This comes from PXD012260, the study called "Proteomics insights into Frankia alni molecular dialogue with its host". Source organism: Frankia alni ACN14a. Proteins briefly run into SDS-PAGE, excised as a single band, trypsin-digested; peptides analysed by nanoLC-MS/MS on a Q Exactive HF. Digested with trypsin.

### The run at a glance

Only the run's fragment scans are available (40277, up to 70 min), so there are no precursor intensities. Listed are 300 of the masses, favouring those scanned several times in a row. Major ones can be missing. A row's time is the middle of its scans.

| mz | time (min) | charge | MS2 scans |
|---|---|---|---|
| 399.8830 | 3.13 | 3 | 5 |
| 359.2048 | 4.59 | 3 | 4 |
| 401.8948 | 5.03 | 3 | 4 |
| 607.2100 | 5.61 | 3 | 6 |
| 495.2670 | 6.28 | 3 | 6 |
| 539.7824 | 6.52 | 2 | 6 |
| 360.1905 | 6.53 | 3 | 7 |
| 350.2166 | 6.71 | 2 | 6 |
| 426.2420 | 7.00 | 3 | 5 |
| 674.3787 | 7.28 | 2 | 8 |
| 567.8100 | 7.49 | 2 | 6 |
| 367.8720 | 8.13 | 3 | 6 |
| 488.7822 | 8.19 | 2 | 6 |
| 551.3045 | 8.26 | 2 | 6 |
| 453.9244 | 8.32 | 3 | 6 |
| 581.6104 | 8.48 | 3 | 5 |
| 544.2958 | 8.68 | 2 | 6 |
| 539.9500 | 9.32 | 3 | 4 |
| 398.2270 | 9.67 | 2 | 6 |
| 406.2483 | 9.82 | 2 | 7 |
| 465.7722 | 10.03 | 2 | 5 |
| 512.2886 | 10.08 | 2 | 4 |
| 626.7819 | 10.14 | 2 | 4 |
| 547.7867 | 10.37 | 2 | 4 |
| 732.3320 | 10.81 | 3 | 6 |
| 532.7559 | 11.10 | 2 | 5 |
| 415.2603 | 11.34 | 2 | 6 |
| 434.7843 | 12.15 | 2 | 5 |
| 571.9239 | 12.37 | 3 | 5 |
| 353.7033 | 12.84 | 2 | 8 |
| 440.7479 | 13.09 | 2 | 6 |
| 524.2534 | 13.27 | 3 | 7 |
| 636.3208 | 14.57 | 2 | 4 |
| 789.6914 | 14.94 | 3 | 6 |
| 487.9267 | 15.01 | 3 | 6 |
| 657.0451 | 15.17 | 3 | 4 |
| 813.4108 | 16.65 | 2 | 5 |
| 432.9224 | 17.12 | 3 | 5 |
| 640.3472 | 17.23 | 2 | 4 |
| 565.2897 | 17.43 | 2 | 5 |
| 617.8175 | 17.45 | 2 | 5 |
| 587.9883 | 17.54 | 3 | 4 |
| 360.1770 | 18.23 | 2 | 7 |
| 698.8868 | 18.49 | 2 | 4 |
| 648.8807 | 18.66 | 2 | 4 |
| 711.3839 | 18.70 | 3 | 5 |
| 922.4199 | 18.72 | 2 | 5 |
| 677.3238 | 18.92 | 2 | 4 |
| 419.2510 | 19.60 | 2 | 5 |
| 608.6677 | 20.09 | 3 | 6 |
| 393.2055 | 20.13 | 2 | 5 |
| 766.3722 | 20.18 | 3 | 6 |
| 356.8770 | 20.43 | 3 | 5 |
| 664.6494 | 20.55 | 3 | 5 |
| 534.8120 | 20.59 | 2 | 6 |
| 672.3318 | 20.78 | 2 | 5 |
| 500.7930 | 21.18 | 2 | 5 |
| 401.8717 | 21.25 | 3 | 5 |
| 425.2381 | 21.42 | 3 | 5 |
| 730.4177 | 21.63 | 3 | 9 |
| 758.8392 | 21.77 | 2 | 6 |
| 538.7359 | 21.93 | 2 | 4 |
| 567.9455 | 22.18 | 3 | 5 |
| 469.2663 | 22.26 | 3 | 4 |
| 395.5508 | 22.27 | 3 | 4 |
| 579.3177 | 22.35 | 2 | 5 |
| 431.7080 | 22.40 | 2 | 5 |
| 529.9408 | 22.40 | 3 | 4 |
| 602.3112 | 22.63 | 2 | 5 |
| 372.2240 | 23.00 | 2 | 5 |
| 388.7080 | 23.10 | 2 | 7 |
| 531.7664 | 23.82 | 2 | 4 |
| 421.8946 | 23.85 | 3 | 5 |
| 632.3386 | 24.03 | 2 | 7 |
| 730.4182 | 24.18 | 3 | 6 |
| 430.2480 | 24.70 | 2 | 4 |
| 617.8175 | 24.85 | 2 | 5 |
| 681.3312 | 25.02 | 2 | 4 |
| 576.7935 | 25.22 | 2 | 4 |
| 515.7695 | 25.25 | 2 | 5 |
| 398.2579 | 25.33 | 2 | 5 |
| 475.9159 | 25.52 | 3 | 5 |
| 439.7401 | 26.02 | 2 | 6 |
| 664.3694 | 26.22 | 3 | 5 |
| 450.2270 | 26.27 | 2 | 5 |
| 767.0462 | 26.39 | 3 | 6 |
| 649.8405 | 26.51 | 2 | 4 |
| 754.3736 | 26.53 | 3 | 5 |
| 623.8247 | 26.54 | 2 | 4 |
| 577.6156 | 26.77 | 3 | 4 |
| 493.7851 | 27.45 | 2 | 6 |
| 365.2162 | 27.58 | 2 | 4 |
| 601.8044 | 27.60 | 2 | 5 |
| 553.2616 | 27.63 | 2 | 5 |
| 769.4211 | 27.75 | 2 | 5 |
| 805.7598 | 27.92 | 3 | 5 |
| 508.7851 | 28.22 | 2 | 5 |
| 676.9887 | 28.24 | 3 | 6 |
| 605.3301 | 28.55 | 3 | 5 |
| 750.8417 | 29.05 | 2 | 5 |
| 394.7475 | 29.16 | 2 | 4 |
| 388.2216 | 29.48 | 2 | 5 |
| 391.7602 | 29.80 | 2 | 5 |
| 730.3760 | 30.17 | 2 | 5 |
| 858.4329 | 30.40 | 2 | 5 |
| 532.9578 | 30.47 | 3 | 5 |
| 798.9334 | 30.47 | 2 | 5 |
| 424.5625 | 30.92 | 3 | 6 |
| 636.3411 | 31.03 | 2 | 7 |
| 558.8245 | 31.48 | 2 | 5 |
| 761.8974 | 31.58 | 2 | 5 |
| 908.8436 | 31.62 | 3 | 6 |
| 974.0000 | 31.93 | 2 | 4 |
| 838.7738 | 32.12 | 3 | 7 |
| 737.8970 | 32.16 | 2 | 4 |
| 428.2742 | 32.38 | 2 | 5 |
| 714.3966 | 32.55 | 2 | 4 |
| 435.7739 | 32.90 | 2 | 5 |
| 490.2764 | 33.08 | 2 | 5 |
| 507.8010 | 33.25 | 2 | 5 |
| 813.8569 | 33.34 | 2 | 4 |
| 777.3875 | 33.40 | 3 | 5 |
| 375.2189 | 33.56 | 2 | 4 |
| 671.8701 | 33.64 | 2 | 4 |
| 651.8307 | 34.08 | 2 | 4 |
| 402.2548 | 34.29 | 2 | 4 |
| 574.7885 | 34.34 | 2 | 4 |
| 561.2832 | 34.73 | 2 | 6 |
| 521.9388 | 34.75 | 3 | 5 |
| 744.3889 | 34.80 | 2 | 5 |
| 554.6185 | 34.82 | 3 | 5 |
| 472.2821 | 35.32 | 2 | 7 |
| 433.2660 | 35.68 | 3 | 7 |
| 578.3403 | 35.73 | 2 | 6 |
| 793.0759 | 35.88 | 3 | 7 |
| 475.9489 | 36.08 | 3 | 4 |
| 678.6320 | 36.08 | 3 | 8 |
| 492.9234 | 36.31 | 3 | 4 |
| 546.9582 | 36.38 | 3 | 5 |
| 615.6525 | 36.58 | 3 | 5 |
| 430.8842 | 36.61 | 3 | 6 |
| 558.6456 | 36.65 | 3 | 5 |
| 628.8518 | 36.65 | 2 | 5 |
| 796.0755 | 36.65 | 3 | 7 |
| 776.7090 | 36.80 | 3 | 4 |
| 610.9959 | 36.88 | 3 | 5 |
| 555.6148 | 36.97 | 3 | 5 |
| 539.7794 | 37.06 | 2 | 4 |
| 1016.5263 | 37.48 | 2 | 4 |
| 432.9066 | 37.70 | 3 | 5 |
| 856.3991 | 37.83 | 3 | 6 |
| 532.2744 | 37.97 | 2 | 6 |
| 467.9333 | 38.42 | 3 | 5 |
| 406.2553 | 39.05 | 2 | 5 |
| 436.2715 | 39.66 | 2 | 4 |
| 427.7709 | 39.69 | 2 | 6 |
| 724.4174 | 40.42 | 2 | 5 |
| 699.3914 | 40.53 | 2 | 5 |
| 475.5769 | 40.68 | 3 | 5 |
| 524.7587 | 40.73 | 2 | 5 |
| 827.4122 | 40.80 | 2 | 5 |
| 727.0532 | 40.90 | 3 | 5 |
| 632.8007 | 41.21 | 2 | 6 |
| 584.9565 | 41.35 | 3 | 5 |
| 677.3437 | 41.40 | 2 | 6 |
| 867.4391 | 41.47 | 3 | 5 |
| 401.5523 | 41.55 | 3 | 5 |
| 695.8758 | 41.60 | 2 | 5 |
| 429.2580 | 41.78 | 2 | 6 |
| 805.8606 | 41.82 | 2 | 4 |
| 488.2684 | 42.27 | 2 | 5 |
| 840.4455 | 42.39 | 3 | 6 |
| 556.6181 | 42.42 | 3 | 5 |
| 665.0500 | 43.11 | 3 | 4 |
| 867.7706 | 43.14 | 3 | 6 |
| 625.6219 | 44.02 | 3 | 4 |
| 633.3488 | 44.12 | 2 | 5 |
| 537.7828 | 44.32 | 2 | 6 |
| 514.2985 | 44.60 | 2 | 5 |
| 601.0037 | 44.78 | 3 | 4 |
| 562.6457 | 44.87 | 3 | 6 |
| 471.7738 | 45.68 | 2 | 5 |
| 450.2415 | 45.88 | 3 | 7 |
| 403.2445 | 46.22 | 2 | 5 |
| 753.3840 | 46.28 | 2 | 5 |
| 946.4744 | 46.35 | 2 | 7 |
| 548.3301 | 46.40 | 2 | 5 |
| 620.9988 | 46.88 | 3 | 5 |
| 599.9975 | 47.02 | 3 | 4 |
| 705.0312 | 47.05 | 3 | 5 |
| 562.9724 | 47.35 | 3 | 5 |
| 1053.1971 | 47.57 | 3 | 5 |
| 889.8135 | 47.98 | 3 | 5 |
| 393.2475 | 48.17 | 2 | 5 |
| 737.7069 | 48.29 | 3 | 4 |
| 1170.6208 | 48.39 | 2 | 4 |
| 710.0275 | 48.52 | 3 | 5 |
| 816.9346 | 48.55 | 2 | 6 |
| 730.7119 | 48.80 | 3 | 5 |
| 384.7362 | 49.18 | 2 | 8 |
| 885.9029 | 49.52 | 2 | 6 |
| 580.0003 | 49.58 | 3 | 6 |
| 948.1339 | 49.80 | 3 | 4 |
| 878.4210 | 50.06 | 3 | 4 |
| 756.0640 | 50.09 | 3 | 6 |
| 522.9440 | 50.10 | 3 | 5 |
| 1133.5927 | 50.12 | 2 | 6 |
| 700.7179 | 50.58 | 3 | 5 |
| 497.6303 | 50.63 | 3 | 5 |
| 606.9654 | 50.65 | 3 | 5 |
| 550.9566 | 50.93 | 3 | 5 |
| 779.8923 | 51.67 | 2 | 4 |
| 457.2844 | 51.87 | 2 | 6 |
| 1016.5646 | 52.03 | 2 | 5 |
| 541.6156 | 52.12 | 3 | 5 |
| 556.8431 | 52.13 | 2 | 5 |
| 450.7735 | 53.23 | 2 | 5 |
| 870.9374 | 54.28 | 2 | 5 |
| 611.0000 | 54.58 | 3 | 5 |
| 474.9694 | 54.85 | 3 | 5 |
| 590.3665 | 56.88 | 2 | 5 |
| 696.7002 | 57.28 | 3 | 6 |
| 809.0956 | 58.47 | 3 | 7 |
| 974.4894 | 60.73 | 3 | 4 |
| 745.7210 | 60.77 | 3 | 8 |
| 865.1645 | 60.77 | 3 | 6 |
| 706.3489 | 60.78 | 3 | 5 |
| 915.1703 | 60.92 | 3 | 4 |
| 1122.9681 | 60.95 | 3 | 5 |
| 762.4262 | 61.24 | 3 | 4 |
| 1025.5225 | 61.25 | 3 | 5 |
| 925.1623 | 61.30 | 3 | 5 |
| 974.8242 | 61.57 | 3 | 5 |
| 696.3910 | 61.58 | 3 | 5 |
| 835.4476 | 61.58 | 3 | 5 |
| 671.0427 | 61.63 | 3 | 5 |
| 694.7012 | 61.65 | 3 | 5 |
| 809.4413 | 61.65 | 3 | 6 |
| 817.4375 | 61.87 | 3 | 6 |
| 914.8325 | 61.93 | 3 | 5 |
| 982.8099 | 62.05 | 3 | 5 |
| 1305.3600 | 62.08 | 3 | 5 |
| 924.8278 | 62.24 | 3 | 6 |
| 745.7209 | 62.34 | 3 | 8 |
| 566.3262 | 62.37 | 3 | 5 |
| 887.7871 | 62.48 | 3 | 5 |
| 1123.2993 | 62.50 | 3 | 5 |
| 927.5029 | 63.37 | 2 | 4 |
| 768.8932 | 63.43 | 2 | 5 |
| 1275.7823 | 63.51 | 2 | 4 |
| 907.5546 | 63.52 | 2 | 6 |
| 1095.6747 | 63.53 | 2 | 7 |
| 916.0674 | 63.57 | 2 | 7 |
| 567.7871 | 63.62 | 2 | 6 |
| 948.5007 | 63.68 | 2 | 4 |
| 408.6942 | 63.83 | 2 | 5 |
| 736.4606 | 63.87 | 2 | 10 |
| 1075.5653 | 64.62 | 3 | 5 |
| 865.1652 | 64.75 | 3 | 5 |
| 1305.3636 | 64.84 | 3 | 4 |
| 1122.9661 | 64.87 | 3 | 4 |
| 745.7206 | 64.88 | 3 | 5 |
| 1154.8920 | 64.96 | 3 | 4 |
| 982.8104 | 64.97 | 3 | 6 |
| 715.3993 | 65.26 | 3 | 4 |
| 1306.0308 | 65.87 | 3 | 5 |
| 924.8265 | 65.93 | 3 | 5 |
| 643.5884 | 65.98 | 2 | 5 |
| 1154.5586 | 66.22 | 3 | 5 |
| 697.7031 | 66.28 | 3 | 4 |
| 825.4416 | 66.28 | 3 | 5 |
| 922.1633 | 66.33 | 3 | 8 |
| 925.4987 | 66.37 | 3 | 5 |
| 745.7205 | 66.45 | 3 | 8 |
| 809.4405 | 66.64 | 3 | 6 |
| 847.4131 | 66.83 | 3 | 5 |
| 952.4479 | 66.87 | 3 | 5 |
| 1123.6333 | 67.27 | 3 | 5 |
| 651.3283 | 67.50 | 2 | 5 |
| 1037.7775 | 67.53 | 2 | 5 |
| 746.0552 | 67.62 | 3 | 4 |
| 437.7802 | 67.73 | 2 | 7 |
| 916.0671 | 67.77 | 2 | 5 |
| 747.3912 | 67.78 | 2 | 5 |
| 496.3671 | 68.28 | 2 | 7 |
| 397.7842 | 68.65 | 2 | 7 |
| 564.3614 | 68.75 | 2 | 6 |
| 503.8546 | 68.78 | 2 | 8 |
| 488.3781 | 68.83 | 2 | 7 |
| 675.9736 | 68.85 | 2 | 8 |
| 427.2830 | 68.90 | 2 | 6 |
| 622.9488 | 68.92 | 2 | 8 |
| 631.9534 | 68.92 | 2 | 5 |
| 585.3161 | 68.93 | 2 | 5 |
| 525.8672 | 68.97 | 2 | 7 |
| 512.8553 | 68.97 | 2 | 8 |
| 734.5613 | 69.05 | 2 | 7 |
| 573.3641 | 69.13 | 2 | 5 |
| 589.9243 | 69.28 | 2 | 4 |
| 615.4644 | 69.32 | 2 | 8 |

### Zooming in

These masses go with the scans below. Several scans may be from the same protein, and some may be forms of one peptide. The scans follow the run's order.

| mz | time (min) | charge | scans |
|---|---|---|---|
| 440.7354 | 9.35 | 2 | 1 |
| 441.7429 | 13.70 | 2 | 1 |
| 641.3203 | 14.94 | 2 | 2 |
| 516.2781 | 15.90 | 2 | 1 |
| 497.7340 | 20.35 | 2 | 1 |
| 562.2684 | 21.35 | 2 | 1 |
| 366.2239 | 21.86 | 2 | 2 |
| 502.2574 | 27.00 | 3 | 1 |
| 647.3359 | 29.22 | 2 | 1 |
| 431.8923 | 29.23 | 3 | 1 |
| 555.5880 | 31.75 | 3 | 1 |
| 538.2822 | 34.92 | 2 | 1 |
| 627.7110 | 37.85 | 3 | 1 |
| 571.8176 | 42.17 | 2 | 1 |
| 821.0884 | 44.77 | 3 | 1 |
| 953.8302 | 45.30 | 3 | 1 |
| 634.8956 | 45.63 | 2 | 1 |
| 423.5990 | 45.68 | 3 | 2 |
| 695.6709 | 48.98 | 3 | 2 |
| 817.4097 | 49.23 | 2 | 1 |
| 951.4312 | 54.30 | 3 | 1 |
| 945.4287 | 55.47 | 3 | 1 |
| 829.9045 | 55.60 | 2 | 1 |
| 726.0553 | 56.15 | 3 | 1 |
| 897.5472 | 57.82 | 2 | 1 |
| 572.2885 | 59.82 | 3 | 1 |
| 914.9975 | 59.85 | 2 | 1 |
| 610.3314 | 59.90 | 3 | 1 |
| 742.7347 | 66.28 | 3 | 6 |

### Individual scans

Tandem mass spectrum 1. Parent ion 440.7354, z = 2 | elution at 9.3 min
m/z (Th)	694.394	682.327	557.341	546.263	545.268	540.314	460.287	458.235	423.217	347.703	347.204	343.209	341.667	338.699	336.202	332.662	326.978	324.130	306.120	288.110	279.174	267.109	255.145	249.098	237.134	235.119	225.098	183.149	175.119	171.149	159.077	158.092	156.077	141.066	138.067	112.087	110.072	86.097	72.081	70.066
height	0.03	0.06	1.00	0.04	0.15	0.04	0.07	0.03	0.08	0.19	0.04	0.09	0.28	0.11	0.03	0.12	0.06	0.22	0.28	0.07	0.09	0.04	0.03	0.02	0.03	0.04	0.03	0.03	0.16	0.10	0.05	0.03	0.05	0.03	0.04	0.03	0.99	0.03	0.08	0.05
Peaks accounted for: 175.119 y1 +R; 347.204 y3 +TA; 460.287 y4 +L; 557.341 y5 +P; 279.174 y5^2; 694.394 y6 +H; 347.703 y6^2; 324.130 b3 +GEH; 158.092 y1-NH3; 540.314 y5-NH3; 338.699 y6-H2O^2; 306.120 b3-H2O; 159.077 a2; 235.119 int(HP); 249.098 int(EH-H2O); 267.109 int(EH); 70.066 immonium P; 86.097 immonium L/I; 110.072 immonium H; 112.087 immonium R-NH3
Possible peptides:
1) GEHPLTAR (prob. 99%)

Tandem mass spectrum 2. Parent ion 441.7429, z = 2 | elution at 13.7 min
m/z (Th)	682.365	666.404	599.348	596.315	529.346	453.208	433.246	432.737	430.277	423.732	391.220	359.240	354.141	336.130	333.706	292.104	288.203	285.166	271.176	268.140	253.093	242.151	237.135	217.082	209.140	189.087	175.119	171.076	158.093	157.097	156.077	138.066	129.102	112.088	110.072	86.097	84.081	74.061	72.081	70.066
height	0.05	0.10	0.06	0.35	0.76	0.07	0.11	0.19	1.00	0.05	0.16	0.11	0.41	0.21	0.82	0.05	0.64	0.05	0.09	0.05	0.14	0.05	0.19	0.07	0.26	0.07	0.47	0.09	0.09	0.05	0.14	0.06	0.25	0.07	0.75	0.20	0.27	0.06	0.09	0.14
Peaks accounted for: 175.119 y1 +R; 288.203 y2 +L; 359.240 y3 +A; 430.277 y4 +A; 529.346 y5 +V; 666.404 y6 +H; 333.706 y6^2; 391.220 y7^2 +D; 217.082 b2 +TD; 354.141 b3 +H; 453.208 b4 +V; 158.093 y1-NH3; 271.176 y2-NH3; 336.130 b3-H2O; 74.061 a1; 189.087 a2; 432.737 precursor-H2O^2; 209.140 int(HV-CO); 237.135 int(HV); 242.151 int(VAA); 253.093 int(DH); 72.081 immonium V; 86.097 immonium L/I; 110.072 immonium H; 112.088 immonium R-NH3
Possible peptides:
1) TDHVAALR (prob. 99%)

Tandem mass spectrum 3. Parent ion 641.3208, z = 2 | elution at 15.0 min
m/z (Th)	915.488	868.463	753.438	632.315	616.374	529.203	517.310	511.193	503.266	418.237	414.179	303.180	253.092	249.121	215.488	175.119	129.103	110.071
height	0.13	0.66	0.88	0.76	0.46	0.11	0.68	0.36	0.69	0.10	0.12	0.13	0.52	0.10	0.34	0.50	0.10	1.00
Peaks accounted for: 175.119 y1 +R; 418.237 y4 +ATA; 517.310 y5 +V; 616.374 y6 +V; 753.438 y7 +H; 868.463 y8 +D; 503.266 y9^2 +H; 414.179 b3 +EFH; 529.203 b4 +D; 511.193 b4-H2O; 249.121 a2; 632.315 precursor-H2O^2; 253.092 int(HD); 110.071 immonium H
Possible peptides:
1) EFHDHVVATAR (prob. 99%)

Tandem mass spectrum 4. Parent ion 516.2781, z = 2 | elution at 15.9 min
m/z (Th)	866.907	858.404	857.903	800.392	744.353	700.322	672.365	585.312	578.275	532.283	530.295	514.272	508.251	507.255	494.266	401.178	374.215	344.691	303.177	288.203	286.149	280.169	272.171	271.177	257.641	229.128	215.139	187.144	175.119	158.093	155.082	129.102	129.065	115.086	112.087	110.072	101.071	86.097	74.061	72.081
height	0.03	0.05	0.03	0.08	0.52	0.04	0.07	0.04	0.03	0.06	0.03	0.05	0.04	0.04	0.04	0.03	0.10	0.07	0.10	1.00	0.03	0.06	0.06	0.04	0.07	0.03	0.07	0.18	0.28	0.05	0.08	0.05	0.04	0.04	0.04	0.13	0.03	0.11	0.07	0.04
Peaks accounted for: 175.119 y1 +R; 288.203 y2 +I; 280.169 y4^2 +RD; 344.691 y5^2 +E; 215.139 b2 +TL; 744.353 b6; 158.093 y1-NH3; 271.177 y2-NH3; 800.392 y6-NH3; 74.061 a1; 187.144 a2; 286.149 int(ER); 401.178 int(ERD); 86.097 immonium L/I; 112.087 immonium R-NH3
Possible peptides:
1) TLEERDIR (prob. 99%)

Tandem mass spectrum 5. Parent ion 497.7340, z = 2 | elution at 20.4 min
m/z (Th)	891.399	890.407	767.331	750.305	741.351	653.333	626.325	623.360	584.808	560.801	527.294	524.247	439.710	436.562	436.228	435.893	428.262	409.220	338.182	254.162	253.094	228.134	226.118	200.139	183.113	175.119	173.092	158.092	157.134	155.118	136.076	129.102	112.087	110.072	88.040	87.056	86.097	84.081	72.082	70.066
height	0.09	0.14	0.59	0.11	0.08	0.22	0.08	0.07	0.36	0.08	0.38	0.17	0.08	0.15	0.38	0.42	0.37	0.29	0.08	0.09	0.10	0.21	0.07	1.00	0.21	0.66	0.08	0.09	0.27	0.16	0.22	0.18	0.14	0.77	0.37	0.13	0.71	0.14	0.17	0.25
Peaks accounted for: 175.119 y1 +R; 338.182 y2 +Y; 409.220 y3 +A; 524.247 y4 +D; 767.331 y6 +NE; 228.134 b2 +NL; 158.092 y1-NH3; 750.305 y6-NH3; 87.056 a1; 200.139 a2; 86.097 immonium L/I; 88.040 immonium D; 112.087 immonium R-NH3; 136.076 immonium Y
Possible peptides:
1) NLNEDAYR (prob. 99%)

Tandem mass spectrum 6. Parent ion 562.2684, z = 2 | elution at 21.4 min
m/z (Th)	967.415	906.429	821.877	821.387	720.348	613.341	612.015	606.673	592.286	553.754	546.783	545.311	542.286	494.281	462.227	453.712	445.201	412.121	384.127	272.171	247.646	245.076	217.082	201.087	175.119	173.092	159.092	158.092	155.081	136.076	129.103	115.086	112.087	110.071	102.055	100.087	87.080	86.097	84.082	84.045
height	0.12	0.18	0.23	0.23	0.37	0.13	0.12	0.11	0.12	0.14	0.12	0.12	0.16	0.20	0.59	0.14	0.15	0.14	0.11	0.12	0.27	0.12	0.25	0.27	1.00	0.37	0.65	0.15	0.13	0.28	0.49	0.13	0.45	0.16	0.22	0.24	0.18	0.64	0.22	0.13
Peaks accounted for: 175.119 y1 +R; 494.281 y3 +YR; 462.227 y6^2 +WQD; 201.087 b2 +AE; 158.092 y1-NH3; 592.286 y4-NH3; 720.348 y5-NH3; 906.429 y6-NH3; 453.712 y6-NH3^2; 173.092 a2; 553.754 precursor-NH3^2; 84.045 immonium E-H2O; 102.055 immonium E; 112.087 immonium R-NH3; 136.076 immonium Y; 159.092 immonium W
Possible peptides:
1) AEWQDYRR (prob. 85%)

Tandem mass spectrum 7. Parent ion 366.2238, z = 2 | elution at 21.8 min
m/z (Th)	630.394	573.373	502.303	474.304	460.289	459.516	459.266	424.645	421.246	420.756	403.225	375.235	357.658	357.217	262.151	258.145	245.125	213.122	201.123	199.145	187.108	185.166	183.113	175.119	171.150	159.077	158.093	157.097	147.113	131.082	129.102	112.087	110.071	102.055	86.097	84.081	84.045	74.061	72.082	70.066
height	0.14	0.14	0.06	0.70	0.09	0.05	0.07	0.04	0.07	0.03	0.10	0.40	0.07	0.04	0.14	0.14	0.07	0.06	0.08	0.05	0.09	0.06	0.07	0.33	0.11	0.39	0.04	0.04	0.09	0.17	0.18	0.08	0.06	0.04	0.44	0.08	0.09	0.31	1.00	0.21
Peaks accounted for: 175.119 y1 +R; 262.151 y2 +S; 375.235 y3 +L; 474.304 y4 +V; 573.373 y5 +V; 630.394 y6 +G; 159.077 b2 +TG; 258.145 b3 +V; 357.217 b4 +V; 158.093 y1-NH3; 245.125 y2-NH3; 74.061 a1; 131.082 a2; 129.102 int(GV-CO); 157.097 int(GV); 171.150 int(VV-CO); 183.113 int(LS-H2O); 199.145 int(VV); 201.123 int(LS); 72.082 immonium V; 86.097 immonium L/I; 112.087 immonium R-NH3
Possible peptides:
1) TGVVLSR (prob. 99%)

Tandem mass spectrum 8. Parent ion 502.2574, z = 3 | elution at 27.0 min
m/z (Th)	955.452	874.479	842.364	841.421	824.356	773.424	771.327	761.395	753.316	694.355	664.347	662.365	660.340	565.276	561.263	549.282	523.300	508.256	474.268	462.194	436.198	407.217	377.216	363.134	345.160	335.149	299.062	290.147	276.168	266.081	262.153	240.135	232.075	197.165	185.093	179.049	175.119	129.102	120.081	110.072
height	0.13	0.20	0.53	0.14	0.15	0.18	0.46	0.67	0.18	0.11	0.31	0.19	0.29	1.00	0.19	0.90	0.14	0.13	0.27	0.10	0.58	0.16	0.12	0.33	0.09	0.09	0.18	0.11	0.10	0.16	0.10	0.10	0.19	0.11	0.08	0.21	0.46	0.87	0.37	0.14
Peaks accounted for: 175.119 y1 +R; 276.168 y2 +T; 377.216 y3 +T; 508.256 y4 +M; 565.276 y5 +G; 664.347 y6 +V; 694.355 b6; 841.421 b7 +F; 110.072 immonium H; 120.081 immonium F
Possible peptides:
1) HKVAEEFVGMTTR (prob. 98%)
Looks chimeric with: EGRPSEDAILTC(cam)R, charge 3, m/z 501.91; its peaks: 335.149 y2; 436.198 y3; 549.282 y4; 662.365 y5; 771.327 b7; 842.364 b8; 955.452 b9

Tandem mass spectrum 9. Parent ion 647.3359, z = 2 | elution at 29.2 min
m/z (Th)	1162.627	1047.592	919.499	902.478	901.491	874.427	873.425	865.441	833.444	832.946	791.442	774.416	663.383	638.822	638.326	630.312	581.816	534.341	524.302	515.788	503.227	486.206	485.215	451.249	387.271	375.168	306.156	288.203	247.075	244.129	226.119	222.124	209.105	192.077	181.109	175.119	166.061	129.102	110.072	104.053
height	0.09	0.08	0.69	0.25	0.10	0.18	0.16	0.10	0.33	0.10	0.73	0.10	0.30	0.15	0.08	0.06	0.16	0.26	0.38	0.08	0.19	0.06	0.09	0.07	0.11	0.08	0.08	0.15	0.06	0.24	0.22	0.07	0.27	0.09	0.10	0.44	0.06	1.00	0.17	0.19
Peaks accounted for: 175.119 y1 +R; 288.203 y2 +L; 387.271 y3 +V; 534.341 y4 +F; 663.383 y5 +E; 791.442 y6 +Q; 919.499 y7 +Q; 1047.592 y8 +K; 524.302 y8^2; 1162.627 y9 +D; 581.816 y9^2; 247.075 b2 +MD; 375.168 b3 +K; 503.227 b4 +Q; 774.416 y6-NH3; 901.491 y7-H2O; 902.478 y7-NH3; 451.249 y7-H2O^2; 515.788 y8-NH3^2; 485.215 b4-H2O; 486.206 b4-NH3; 638.326 precursor-H2O^2; 638.822 precursor-NH3^2; 244.129 int(DK); 104.053 immonium M
Possible peptides:
1) MDKQQEFVLR (prob. 99%)

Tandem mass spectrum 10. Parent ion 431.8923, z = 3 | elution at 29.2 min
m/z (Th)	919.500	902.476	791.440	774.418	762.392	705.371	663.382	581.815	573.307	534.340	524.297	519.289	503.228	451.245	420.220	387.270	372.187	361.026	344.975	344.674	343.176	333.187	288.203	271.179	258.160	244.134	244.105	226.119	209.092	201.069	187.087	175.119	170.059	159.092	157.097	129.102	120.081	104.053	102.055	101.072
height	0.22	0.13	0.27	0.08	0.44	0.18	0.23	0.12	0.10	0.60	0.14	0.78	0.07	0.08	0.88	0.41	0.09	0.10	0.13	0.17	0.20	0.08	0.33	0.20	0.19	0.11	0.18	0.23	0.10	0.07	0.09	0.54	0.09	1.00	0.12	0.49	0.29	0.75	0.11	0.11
The same neutral mass as scan 9, in a different charge state and at about the same time. Recurring here: scan 9's y2, y3, y4, y5, y6, y7, y8^2 and y9^2.
Peaks accounted for: 175.119 y1 +R; 288.203 y2 +L; 387.270 y3 +V; 534.340 y4 +F; 663.382 y5 +E; 791.440 y6 +Q; 919.500 y7 +Q; 524.297 y8^2 +K; 581.815 y9^2 +D; 503.228 b4; 271.179 y2-NH3; 774.418 y6-NH3; 902.476 y7-NH3; 451.245 y7-H2O^2; 573.307 y9-NH3^2; 372.187 int(DKQ); 101.072 immonium Q; 102.055 immonium E; 104.053 immonium M; 120.081 immonium F
Possible peptides:
1) MDKQQEFVLR (prob. 99%)

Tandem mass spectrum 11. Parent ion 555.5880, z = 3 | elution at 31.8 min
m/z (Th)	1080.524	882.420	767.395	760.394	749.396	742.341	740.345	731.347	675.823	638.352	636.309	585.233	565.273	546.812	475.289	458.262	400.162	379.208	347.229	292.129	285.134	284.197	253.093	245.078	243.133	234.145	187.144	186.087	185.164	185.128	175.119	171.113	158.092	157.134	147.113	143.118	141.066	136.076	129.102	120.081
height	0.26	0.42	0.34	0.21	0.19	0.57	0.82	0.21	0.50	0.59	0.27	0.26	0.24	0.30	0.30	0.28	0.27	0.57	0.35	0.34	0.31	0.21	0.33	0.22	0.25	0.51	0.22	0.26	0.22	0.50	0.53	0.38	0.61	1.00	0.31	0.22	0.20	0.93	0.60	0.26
Peaks accounted for: 147.113 y1 +K; 234.145 y2 +S; 347.229 y3 +L; 475.289 y4 +Q; 638.352 y5 +Y; 767.395 y6 +E; 882.420 y7 +D; 1080.524 y9 +PT; 740.345 y12^2 +FHD; 186.087 b2 +NA; 129.102 y1-H2O; 458.262 y4-NH3; 158.092 a2; 245.078 int(DE); 253.093 int(HD); 285.134 int(FH); 292.129 int(YQ); 400.162 int(FHD); 120.081 immonium F; 136.076 immonium Y
Possible peptides:
1) NAFHDPTDEYQLSK (prob. 99%)

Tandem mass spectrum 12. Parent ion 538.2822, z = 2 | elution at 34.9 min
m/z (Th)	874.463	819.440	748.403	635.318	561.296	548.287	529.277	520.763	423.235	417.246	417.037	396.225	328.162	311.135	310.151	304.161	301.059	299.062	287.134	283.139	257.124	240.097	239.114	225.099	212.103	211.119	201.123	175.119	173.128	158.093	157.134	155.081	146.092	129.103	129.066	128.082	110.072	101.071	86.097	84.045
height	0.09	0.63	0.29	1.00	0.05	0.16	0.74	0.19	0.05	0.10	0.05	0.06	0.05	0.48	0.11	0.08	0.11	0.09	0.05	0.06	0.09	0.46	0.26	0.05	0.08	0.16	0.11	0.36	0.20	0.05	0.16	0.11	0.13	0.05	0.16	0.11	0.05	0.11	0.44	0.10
Peaks accounted for: 175.119 y1 +R; 304.161 y2 +E; 417.246 y3 +L; 548.287 y4 +M; 635.318 y5 +S; 748.403 y6 +I; 819.440 y7 +A; 257.124 b2 +QQ; 328.162 b3 +A; 158.093 y1-NH3; 287.134 y2-NH3; 239.114 b2-H2O; 240.097 b2-NH3; 310.151 b3-H2O; 311.135 b3-NH3; 423.235 b4-H2O; 101.071 a1; 529.277 precursor-H2O^2; 173.128 int(IS-CO); 201.123 int(IS); 84.045 immonium E-H2O; 86.097 immonium L/I
Possible peptides:
1) QQAISMLER (prob. 99%)

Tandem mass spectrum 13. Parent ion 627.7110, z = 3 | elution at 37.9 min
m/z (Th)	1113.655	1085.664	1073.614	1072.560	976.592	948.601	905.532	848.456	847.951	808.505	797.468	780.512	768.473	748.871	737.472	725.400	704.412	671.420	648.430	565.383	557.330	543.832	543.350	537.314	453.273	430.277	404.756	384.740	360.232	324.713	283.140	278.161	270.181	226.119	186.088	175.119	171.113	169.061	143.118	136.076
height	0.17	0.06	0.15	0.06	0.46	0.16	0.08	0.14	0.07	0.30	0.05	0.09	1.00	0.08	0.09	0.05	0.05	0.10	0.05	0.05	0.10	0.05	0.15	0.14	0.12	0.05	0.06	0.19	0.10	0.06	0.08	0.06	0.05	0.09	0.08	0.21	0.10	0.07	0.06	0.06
Peaks accounted for: 175.119 y1 +R; 430.277 y4 +AAL; 671.420 y6 +QL; 768.473 y7 +P; 384.740 y7^2; 905.532 y8 +H; 453.273 y8^2; 1073.614 y10 +PA; 537.314 y10^2; 565.383 b5; 737.472 b7 +TA; 808.505 b8 +A; 404.756 b8^2; 976.592 b10 +PA; 1113.655 b11 +H; 557.330 b11^2; 797.468 b16^2; 324.713 b6-H2O^2; 360.232 b7-H2O^2; 780.512 a8; 948.601 a10; 1085.664 a11; 226.119 int(PQ)
Possible peptides:
1) RVPVLTAAPAHPQLAALR (prob. 99%)

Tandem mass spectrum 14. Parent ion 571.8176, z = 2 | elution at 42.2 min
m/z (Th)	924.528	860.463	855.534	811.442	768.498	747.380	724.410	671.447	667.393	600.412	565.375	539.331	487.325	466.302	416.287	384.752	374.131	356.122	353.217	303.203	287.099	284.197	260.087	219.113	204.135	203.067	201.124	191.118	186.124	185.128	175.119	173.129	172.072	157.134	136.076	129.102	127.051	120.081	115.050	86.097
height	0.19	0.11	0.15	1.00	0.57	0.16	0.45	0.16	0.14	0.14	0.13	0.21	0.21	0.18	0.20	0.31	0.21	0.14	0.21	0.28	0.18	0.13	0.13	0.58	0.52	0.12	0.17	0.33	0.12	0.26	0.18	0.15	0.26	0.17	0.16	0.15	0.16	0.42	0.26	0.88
Peaks accounted for: 175.119 y1 +R; 539.331 y5; 667.393 y7 +GA; 724.410 y8 +G; 811.442 y9 +S; 924.528 y10 +I; 219.113 b2 +FA; 191.118 a2; 157.134 int(AI-CO); 173.129 int(IS-CO); 185.128 int(AI); 201.124 int(IS); 86.097 immonium L/I; 120.081 immonium F
Possible peptides:
1) FAISGGAPLGPR (prob. 95%)
Looks chimeric with: GGGDSPALALVGK, charge 2, m/z 571.31; its peaks: 115.050 b2; 172.072 b3; 204.135 y2; 287.099 b4; 303.203 y3; 374.131 b5; 416.287 y4; 487.325 y5; 600.412 y6; 671.447 y7; 768.498 y8; 855.534 y9

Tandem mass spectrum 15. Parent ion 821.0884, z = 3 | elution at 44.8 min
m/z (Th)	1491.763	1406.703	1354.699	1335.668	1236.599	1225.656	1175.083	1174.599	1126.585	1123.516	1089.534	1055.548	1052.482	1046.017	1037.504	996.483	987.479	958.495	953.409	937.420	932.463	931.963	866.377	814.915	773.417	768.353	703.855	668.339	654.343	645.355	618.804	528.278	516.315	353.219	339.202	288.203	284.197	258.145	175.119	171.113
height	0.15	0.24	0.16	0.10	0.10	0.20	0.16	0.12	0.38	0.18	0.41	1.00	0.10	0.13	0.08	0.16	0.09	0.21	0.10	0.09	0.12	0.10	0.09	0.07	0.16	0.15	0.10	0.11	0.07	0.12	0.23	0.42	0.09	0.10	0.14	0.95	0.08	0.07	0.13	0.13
Peaks accounted for: 175.119 y1 +R; 288.203 y2 +L; 516.315 y4 +ID; 645.355 y5 +E; 773.417 y6 +Q; 958.495 y8 +GQ; 1055.548 y9 +P; 528.278 y9^2; 1126.585 y10 +A; 1225.656 y11 +V; 1354.699 y12 +E; 1491.763 y13 +H; 814.915 y14^2 +H; 931.963 y16^2 +FS; 996.483 y17^2 +E; 1046.017 y18^2 +V; 1089.534 y19^2 +S; 171.113 b2 +LG; 284.197 b3 +I; 1236.599 b11; 618.804 b11^2; 1335.668 b12 +V; 668.339 b12^2; 1406.703 b13 +A; 703.855 b13^2; 987.479 y17-H2O^2; 1037.504 y18-NH3^2; 353.219 b4-H2O; 258.145 int(GIS); 932.463 y16^2 13C
Possible peptides:
1) LGISVEFSHHEVAPGQQEIDLR (prob. 99%)

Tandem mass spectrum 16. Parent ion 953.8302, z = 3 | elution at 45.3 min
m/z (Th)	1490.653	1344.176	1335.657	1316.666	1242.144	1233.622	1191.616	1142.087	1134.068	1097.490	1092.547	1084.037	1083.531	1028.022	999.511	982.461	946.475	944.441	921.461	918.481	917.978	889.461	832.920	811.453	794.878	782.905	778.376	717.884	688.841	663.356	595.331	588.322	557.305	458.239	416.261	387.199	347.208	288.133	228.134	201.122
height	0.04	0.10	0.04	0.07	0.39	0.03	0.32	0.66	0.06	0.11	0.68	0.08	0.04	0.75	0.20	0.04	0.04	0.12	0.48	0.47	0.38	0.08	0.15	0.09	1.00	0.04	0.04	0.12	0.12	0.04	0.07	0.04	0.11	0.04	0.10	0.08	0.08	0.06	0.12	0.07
Peaks accounted for: 595.331 y5; 588.322 y11^2; 717.884 y14^2 +TSA; 832.920 y16^2 +TE; 889.461 y17^2 +L; 917.978 y18^2 +G; 999.511 y19^2 +Y; 1028.022 y20^2 +G; 1092.547 y21^2 +E; 1142.087 y22^2 +V; 1191.616 y23^2 +V; 1242.144 y24^2 +T; 1344.176 y26^2 +GF; 228.134 b3 +GIG; 1316.666 y13-NH3; 1083.531 y21-H2O^2; 1084.037 y21-NH3^2; 1233.622 y24-NH3^2; 1335.657 y26-NH3^2; 458.239 b5-H2O; 557.305 b6-H2O; 201.122 int(TV); 918.481 y18^2 13C
Possible peptides:
1) GIGFTVVEGYGLTETSAPAAANRPHSVR isolated at M+2 (prob. 99%)

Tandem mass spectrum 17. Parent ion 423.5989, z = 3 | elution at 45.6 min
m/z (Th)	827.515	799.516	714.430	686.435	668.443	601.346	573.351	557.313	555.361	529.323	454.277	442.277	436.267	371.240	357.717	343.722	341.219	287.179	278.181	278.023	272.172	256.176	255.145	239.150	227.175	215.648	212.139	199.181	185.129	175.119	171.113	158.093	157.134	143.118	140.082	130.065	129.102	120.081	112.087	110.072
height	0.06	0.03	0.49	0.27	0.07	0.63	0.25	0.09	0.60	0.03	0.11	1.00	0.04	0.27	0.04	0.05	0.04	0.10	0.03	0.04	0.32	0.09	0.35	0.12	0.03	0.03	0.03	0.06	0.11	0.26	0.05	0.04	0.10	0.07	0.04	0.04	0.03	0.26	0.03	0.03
Peaks accounted for: 175.119 y1 +R; 272.172 y2 +P; 371.240 y3 +V; 442.277 y4 +A; 555.361 y5 +L; 278.181 y5^2; 668.443 y6 +L; 256.176 b2 +VR; 454.277 b4 +PT; 601.346 b5 +F; 714.430 b6 +L; 357.717 b6^2; 827.515 b7 +L; 158.093 y1-NH3; 255.145 y2-NH3; 239.150 b2-NH3; 120.081 b2-NH3^2; 436.267 b4-H2O; 573.351 a5; 686.435 a6; 799.516 a7; 143.118 int(AV-CO); 157.134 int(LA-CO); 171.113 int(AV); 185.129 int(LA); 199.181 int(LL-CO); 227.175 int(LL); 112.087 immonium R-NH3
Possible peptides:
1) VRPTFLLAVPR (prob. 99%)

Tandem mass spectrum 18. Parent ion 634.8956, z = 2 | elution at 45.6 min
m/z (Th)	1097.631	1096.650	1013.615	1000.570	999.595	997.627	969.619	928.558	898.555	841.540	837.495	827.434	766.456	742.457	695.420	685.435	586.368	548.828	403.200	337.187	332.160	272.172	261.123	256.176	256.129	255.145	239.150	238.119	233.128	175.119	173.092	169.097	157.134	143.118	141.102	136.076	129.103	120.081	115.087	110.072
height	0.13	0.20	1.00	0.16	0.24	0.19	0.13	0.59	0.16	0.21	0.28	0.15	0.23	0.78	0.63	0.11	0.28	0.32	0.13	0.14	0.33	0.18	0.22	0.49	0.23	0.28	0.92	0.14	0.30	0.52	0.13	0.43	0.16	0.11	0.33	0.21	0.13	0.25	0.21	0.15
Same neutral mass as scan 17, in a different charge state and at about the same time. Shared peaks include scan 17's b2, y1 and y2.
Peaks accounted for: 175.119 y1 +R; 272.172 y2 +P; 1013.615 y9; 256.176 b2 +VR; 898.555 b8; 997.627 b9 +V; 255.145 y2-NH3; 239.150 b2-NH3; 969.619 a9; 120.081 immonium F
Possible peptides:
1) VRPTFLLAVPR (prob. 90%)

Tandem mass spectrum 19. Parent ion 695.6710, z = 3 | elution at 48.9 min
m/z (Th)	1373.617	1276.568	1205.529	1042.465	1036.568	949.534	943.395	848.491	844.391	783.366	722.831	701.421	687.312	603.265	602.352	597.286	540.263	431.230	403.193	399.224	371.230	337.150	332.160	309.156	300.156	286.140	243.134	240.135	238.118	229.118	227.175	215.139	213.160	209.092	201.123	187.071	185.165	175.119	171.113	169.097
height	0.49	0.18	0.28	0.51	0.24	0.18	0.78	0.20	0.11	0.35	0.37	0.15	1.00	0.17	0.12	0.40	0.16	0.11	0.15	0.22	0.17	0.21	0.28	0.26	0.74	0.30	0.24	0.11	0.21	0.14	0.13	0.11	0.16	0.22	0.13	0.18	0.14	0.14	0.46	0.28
Peaks accounted for: 175.119 y1 +R; 540.263 y4 +HNN; 597.286 y5 +G; 783.366 y6 +W; 943.395 y7 +C(cam); 1042.465 y8 +V; 1205.529 y9 +Y; 603.265 y9^2; 1276.568 y10 +A; 1373.617 y11 +P; 687.312 y11^2; 722.831 y12^2 +A; 171.113 b2 +LG; 300.156 b3 +E; 399.224 b4 +V; 371.230 a4; 169.097 int(AP); 185.165 int(VL-CO); 187.071 int(GE); 201.123 int(EV-CO); 213.160 int(VL); 215.139 int(LE-CO); 229.118 int(EV); 240.135 int(APA); 243.134 int(LE); 286.140 int(GEV); 332.160 int(PAY); 431.230 int(PAYV)
Possible peptides:
1) LGEVLEAPAYVC(cam)WGHNNR (prob. 99%)
Looks chimeric with: EPGASTFVELAAAK, charge 2, m/z 695.86; its peaks: 602.352 y6; 701.421 y7; 848.491 y8; 949.534 y9; 1036.568 y10

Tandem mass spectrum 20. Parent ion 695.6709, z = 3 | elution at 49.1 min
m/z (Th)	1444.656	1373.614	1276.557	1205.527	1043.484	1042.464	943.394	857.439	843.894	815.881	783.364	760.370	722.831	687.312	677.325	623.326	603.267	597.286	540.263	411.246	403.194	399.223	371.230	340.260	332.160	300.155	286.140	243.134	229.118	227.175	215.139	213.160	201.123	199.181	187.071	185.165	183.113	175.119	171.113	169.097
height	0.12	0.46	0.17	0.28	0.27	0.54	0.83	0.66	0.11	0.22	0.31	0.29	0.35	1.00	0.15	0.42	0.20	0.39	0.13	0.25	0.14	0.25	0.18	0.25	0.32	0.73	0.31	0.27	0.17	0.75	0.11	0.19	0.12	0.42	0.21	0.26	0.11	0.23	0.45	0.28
The same precursor as scan 19 and at about the same time. The peaks in common include scan 19's y7, y8, y9, y9^2, y10, y11, y11^2 and y12^2.
Peaks accounted for: 175.119 y1 +R; 540.263 y4 +HNN; 597.286 y5 +G; 783.364 y6 +W; 943.394 y7 +C(cam); 1042.464 y8 +V; 1205.527 y9 +Y; 603.267 y9^2; 1276.557 y10 +A; 1373.614 y11 +P; 687.312 y11^2; 1444.656 y12 +A; 722.831 y12^2; 843.894 y14^2 +LE; 171.113 b2 +LG; 300.155 b3 +E; 399.223 b4 +V; 371.230 a4; 169.097 int(AP); 185.165 int(VL-CO); 187.071 int(GE); 201.123 int(EV-CO); 213.160 int(VL); 215.139 int(LE-CO); 229.118 int(EV); 243.134 int(LE); 286.140 int(GEV); 332.160 int(PAY)
Possible peptides:
1) LGEVLEAPAYVC(cam)WGHNNR (prob. 99%)

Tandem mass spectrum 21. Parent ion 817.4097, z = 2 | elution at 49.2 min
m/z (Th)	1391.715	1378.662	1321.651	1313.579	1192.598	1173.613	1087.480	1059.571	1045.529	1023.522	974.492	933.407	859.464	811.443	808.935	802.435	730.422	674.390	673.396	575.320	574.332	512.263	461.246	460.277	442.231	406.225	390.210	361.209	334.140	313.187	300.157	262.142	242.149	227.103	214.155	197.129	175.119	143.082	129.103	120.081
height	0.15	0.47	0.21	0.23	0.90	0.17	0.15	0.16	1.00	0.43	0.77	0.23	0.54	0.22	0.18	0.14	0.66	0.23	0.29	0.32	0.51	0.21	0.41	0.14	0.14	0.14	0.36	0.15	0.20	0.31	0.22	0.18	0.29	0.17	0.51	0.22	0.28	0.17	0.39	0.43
Peaks accounted for: 175.119 y1 +R; 390.210 y3 +SQ; 461.246 y4 +A; 574.332 y5 +L; 673.396 y6 +V; 730.422 y7 +G; 859.464 y8 +E; 974.492 y9 +D; 1045.529 y10 +A; 1192.598 y11 +F; 1321.651 y12 +E; 1378.662 y13 +G; 143.082 b2 +AA; 313.187 b4 +LG; 442.231 b5 +E; 300.157 int(LGE); 334.140 int(GEF); 120.081 immonium F
Possible peptides:
1) AALGEFADEGVLASQR (prob. 99%)
Looks chimeric with: QIAFNSGLEGGVVVDK, charge 2, m/z 816.93; its peaks: 242.149 b2; 262.142 y2; 361.209 y3; 460.277 y4; 802.435 y8; 1059.571 y11; 1173.613 y12; 1391.715 y14

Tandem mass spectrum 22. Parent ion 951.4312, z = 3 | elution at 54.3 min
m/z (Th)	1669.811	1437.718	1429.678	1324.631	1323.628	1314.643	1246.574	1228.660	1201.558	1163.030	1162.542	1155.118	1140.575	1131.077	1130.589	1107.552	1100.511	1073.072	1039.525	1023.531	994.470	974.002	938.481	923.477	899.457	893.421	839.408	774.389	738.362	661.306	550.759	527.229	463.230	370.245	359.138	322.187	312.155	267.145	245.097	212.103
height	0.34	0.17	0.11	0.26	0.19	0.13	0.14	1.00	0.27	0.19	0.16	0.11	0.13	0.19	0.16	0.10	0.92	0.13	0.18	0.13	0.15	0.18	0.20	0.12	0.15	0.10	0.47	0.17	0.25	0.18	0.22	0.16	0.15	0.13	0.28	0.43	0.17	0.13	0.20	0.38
Peaks accounted for: 322.187 y2 +FR; 661.306 y5 +SHD; 774.389 y6 +I; 1100.511 y9 +PND; 550.759 y9^2; 1201.558 y10 +T; 1314.643 y11 +L; 1429.678 y12 +D; 1246.574 y22^2; 212.103 b3 +GGP; 359.138 b4 +M(ox); 527.229 b6 +PA; 463.230 b6-CH4SO; 312.155 int(PVD)
Possible peptides:
1) GGPM(ox)PAPVDESGYFDLTPNDISHDFR isolated at M+2 (prob. 90%)

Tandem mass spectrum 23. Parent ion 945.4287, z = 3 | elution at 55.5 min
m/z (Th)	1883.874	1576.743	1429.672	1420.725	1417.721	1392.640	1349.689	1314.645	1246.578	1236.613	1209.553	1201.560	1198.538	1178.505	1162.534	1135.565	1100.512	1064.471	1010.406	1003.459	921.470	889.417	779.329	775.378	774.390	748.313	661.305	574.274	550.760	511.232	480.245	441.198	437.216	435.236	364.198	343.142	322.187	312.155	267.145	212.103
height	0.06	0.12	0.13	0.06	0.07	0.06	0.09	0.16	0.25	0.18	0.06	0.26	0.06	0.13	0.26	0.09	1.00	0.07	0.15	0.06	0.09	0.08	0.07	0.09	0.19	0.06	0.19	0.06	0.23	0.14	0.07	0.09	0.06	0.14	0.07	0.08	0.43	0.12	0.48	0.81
Peaks accounted for: 322.187 y2 +FR; 437.216 y3 +D; 574.274 y4 +H; 661.305 y5 +S; 774.390 y6 +I; 889.417 y7 +D; 1003.459 y8 +N; 1100.512 y9 +P; 550.760 y9^2; 1201.560 y10 +T; 1314.645 y11 +L; 1429.672 y12 +D; 1576.743 y13 +F; 1064.471 y18^2; 1162.534 y20^2 +PV; 1246.578 y22^2 +PA; 212.103 b3 +GGP; 343.142 b4 +M; 511.232 b6 +PA; 312.155 int(PVD); 441.198 int(PVDE); 480.245 int(PAPVD)
Possible peptides:
1) GGPMPAPVDESGYFDLTPNDISHDFR (prob. 99%)

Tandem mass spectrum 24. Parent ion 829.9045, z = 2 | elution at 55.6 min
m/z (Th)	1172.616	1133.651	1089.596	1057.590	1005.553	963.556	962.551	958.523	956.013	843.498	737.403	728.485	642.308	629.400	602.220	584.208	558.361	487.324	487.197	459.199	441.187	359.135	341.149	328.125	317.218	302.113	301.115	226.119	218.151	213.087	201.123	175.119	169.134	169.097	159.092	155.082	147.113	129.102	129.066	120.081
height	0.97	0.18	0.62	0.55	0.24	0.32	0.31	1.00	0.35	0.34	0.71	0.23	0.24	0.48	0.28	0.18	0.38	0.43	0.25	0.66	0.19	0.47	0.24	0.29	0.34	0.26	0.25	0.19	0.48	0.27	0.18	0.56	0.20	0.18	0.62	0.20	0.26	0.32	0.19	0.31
Peaks accounted for: 147.113 y1 +K; 218.151 y2 +A; 317.218 y3 +V; 487.324 y5 +GL; 558.361 y6 +A; 629.400 y7 +A; 843.498 y9 +DV; 958.523 y10 +D; 1057.590 y11 +V; 1172.616 y12 +D; 129.066 b2 +AG; 301.115 b4 +DG; 487.197 b5 +W; 602.220 b6 +D; 129.102 y1-H2O; 201.123 y2-NH3; 584.208 b6-H2O; 459.199 a5; 302.113 int(WD); 359.135 int(DGW); 159.092 immonium W
Possible peptides:
1) AGDGWDVDDVAAGLVAK (prob. 99%)

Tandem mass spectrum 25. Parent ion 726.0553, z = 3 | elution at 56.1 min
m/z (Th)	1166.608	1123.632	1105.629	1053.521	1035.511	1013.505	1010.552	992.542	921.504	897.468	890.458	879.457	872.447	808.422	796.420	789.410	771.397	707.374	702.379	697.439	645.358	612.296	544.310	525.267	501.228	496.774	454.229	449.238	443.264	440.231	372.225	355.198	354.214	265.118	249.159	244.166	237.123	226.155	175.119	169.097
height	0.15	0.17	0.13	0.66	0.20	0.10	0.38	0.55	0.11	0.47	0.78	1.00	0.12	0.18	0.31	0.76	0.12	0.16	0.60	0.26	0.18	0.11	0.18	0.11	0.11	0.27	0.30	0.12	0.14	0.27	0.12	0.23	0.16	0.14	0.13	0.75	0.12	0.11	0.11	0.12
Peaks accounted for: 244.166 y2 +PK; 372.225 y3 +Q; 443.264 y4 +A; 544.310 y5 +T; 645.358 y6 +T; 702.379 y7 +G; 789.410 y8 +S; 890.458 y9 +T; 1053.521 y10 +Y; 1166.608 y11 +I; 169.097 b2 +AP; 525.267 b6; 612.296 b7 +S; 796.420 b9 +LA; 897.468 b10 +T; 1010.552 b11 +I; 1123.632 b12 +I; 226.155 y2-H2O; 354.214 y3-H2O; 355.198 y3-NH3; 771.397 y8-H2O; 872.447 y9-H2O; 1035.511 y10-H2O; 707.374 b8-H2O; 879.457 b10-H2O; 992.542 b11-H2O; 1105.629 b12-H2O; 237.123 int(YT-CO); 265.118 int(YT); 454.229 int(PLGAD)
Possible peptides:
1) APLGADSLATIIYTSGTTAQPK (prob. 99%)

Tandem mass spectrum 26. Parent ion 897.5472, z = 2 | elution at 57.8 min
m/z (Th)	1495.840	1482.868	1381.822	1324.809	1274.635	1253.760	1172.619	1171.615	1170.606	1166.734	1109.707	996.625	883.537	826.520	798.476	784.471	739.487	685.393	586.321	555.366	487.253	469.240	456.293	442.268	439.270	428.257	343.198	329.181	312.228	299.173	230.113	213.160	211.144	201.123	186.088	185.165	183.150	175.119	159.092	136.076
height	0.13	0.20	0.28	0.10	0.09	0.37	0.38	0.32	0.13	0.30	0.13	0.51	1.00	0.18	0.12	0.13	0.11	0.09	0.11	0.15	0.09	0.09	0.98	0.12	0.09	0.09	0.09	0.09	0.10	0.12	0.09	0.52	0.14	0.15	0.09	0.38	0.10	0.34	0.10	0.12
Peaks accounted for: 175.119 y1 +R; 456.293 y4 +PAL; 555.366 y5 +V; 739.487 y7 +AL; 826.520 y8 +S; 883.537 y9 +G; 442.268 y9^2; 996.625 y10 +I; 1109.707 y11 +L; 1166.734 y12 +G; 1253.760 y13 +S; 1324.809 y14 +A; 1381.822 y15 +G; 1482.868 y16 +T; 213.160 b2 +IV; 312.228 b3 +V; 685.393 b8; 798.476 b9 +L; 439.270 y4-NH3; 185.165 a2; 201.123 int(VT); 230.113 int(TGA); 329.181 int(VTGA)
Possible peptides:
1) IVVTGASGLIGSALVPALR (prob. 99%)

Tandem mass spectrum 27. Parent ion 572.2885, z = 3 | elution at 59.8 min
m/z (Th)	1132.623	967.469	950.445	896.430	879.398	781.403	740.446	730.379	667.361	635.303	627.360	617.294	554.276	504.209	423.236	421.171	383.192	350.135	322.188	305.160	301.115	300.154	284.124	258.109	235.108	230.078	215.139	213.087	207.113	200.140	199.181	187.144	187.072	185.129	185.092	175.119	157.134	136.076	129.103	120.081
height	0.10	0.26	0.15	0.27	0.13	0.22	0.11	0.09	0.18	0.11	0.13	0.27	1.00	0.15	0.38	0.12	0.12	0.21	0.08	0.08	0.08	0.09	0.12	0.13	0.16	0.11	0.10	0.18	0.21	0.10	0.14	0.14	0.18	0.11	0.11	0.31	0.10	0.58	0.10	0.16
Peaks accounted for: 175.119 y1 +R; 322.188 y2 +F; 423.236 y3 +T; 554.276 y4 +M; 667.361 y5 +I; 781.403 y6 +N; 896.430 y7 +D; 967.469 y8 +A; 235.108 b2 +YA; 350.135 b3 +D; 421.171 b4 +A; 635.303 b6 +LT; 305.160 y2-NH3; 879.398 y7-NH3; 950.445 y8-NH3; 617.294 b6-H2O; 730.379 b7-H2O; 207.113 a2; 157.134 int(AL-CO); 185.129 int(AL); 187.072 int(AD); 187.144 int(LT-CO); 215.139 int(LT); 230.078 int(DN); 258.109 int(ADA); 300.154 int(DAL); 301.115 int(ADN); 120.081 immonium F; 136.076 immonium Y
Possible peptides:
1) YADALTIADNIMTFR (prob. 99%)

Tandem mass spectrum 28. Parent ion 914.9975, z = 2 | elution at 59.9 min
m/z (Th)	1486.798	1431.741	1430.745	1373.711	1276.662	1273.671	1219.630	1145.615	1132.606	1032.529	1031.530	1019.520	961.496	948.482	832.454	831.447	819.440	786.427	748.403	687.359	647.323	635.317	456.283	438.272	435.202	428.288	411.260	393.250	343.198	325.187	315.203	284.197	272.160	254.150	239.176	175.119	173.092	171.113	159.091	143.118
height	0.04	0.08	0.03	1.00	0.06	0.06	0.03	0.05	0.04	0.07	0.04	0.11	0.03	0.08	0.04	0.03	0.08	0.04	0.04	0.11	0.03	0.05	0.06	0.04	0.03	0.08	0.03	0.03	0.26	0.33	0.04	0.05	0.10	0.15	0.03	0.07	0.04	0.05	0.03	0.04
Peaks accounted for: 175.119 y1 +R; 435.202 y3 +ME; 635.317 y5 +TV; 748.403 y6 +I; 819.440 y7 +A; 948.482 y8 +E; 1019.520 y9 +A; 1132.606 y10 +L; 1219.630 y11 +S; 1276.662 y12 +G; 1373.711 y13 +P; 687.359 y13^2; 1486.798 y14 +L; 171.113 b2 +GI; 272.160 b3 +T; 343.198 b4 +A; 456.283 b5 +L; 254.150 b3-H2O; 325.187 b4-H2O; 438.272 b5-H2O; 143.118 a2; 315.203 a4; 428.288 a5; 173.092 int(TA)
Possible peptides:
1) GITALPGSLAEAITVMER (prob. 99%)

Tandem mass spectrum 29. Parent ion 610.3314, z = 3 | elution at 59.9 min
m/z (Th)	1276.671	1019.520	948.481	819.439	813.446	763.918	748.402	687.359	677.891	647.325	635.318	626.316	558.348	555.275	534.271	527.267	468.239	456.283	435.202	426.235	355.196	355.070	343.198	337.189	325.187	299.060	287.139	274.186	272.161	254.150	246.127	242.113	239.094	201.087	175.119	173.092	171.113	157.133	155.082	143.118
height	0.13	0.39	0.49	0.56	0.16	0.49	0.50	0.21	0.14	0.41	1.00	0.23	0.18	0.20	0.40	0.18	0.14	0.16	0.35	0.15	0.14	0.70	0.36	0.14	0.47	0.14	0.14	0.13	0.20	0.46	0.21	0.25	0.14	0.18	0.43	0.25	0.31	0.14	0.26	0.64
Same neutral mass as scan 28, in a different charge state and at about the same time. Recurring here: that scan's y1, y3, y5, y6, y7, y8, y9 and y13^2.
Peaks accounted for: 175.119 y1 +R; 435.202 y3 +ME; 534.271 y4 +V; 635.318 y5 +T; 748.402 y6 +I; 819.439 y7 +A; 948.481 y8 +E; 1019.520 y9 +A; 687.359 y13^2; 171.113 b2 +GI; 272.161 b3 +T; 343.198 b4 +A; 456.283 b5 +L; 254.150 b3-H2O; 325.187 b4-H2O; 143.118 a2; 155.082 int(PG); 173.092 int(TA); 201.087 int(AE); 242.113 int(PGS); 355.196 int(LPGS); 426.235 int(PGSLA); 555.275 int(PGSLAE)
Possible peptides:
1) GITALPGSLAEAITVMER (prob. 99%)

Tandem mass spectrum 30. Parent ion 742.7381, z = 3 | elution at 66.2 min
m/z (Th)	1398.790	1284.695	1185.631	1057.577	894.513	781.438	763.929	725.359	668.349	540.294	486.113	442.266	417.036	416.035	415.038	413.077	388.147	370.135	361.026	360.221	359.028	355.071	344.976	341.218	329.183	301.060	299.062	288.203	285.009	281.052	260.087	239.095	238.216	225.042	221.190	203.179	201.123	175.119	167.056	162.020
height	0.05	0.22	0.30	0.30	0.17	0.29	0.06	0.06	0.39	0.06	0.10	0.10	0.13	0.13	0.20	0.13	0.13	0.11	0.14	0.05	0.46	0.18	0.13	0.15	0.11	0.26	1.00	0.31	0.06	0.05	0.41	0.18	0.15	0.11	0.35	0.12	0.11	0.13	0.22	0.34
Peaks accounted for: no assignments
Possible peptides: none found

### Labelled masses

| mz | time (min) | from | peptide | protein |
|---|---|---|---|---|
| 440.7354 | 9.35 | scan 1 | GEHPLTAR | glnA1 |
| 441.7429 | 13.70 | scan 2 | TDHVAALR | NAD dependent epimerase/dehydratase family (Q0RFF2) |
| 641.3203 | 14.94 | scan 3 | EFHDHVVATAR | Acyl-CoA synthetase (Q0RFK5) |
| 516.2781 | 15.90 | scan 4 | TLEERDIR | glnA1 |
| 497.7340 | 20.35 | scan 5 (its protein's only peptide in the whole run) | NLNEDAYR | Anti-sigma factor antagonist (Q0RS65) (rests on one peptide) |
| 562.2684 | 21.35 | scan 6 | AEWQDYRR | glnA1 |
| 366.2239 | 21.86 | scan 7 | TGVVLSR | NAD dependent epimerase/dehydratase family (Q0RFF2) |
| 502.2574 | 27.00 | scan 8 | HKVAEEFVGMTTR | Acyl-CoA synthetase (Q0RFK5) |
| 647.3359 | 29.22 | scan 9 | MDKQQEFVLR | glnA1 |
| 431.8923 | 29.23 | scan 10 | MDKQQEFVLR | glnA1 |
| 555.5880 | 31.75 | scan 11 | NAFHDPTDEYQLSK | glnA1 |
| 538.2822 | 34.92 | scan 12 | QQAISMLER | glnA1 |
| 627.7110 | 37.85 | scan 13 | RVPVLTAAPAHPQLAALR | Transcriptional regulator (Partial match) (Q0RCG6) |
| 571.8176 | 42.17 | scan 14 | FAISGGAPLGPR | Acyl-CoA synthetase (Q0RFK5) |
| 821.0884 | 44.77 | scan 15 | LGISVEFSHHEVAPGQQEIDLR | glnA1 |
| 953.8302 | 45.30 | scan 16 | GIGFTVVEGYGLTETSAPAAANRPHSVR isolated at M+2 | Acyl-CoA synthetase (Q0RFK5) |
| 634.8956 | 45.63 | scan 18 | VRPTFLLAVPR | Acyl-CoA synthetase (Q0RFK5) |
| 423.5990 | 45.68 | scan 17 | VRPTFLLAVPR | Acyl-CoA synthetase (Q0RFK5) |
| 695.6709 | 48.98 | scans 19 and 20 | LGEVLEAPAYVC(cam)WGHNNR | glnA1 |
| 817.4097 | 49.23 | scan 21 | AALGEFADEGVLASQR | NAD dependent epimerase/dehydratase family (Q0RFF2) |
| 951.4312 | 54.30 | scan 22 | GGPM(ox)PAPVDESGYFDLTPNDISHDFR isolated at M+2 | glnA1 |
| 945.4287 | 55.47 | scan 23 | GGPMPAPVDESGYFDLTPNDISHDFR | glnA1 |
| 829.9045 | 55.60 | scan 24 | AGDGWDVDDVAAGLVAK | Transcriptional regulator (Partial match) (Q0RCG6) |
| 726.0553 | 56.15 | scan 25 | APLGADSLATIIYTSGTTAQPK | Acyl-CoA synthetase (Q0RFK5) |
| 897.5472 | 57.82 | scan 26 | IVVTGASGLIGSALVPALR | NAD dependent epimerase/dehydratase family (Q0RFF2) |
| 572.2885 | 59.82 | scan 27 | YADALTIADNIMTFR | glnA1 |
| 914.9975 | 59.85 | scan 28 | GITALPGSLAEAITVMER | glnA1 |
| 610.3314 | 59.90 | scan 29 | GITALPGSLAEAITVMER | glnA1 |
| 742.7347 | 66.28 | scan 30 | unlabelled | - |

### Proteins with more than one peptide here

- Scans 1, 4, 6, 9, 10, 11, 12, 15, 19, 20, 22, 23, 27, 28 and 29: 11 peptides of Glutamine synthetase 2 (Glutamate--ammonia ligase 2) (glnA1, Q0RFE0). These scans cover residues 26-43, 108-115, 168-239, 280-293, 329-346, 417-434 and 456-463 of its 477 residues.
- Scans 2, 7, 21 and 26: 4 peptides of NAD dependent epimerase/dehydratase family (FRAAL5153, Q0RFF2). These scans cover residues 6-24, 167-173, 206-213 and 261-276 of its 306 residues.
- Scans 3, 8, 14, 16, 17, 18 and 25: 6 peptides of Acyl-CoA synthetase (FRAAL5098, Q0RFK5). These scans cover residues 37-60, 173-194, 265-275, 345-356 and 363-390 of its 601 residues.
- Scans 13 and 24: 2 peptides of Transcriptional regulator (Partial match) (FRAAL6235, Q0RCG6). These scans cover residues 33-50 and 208-224 of its 454 residues.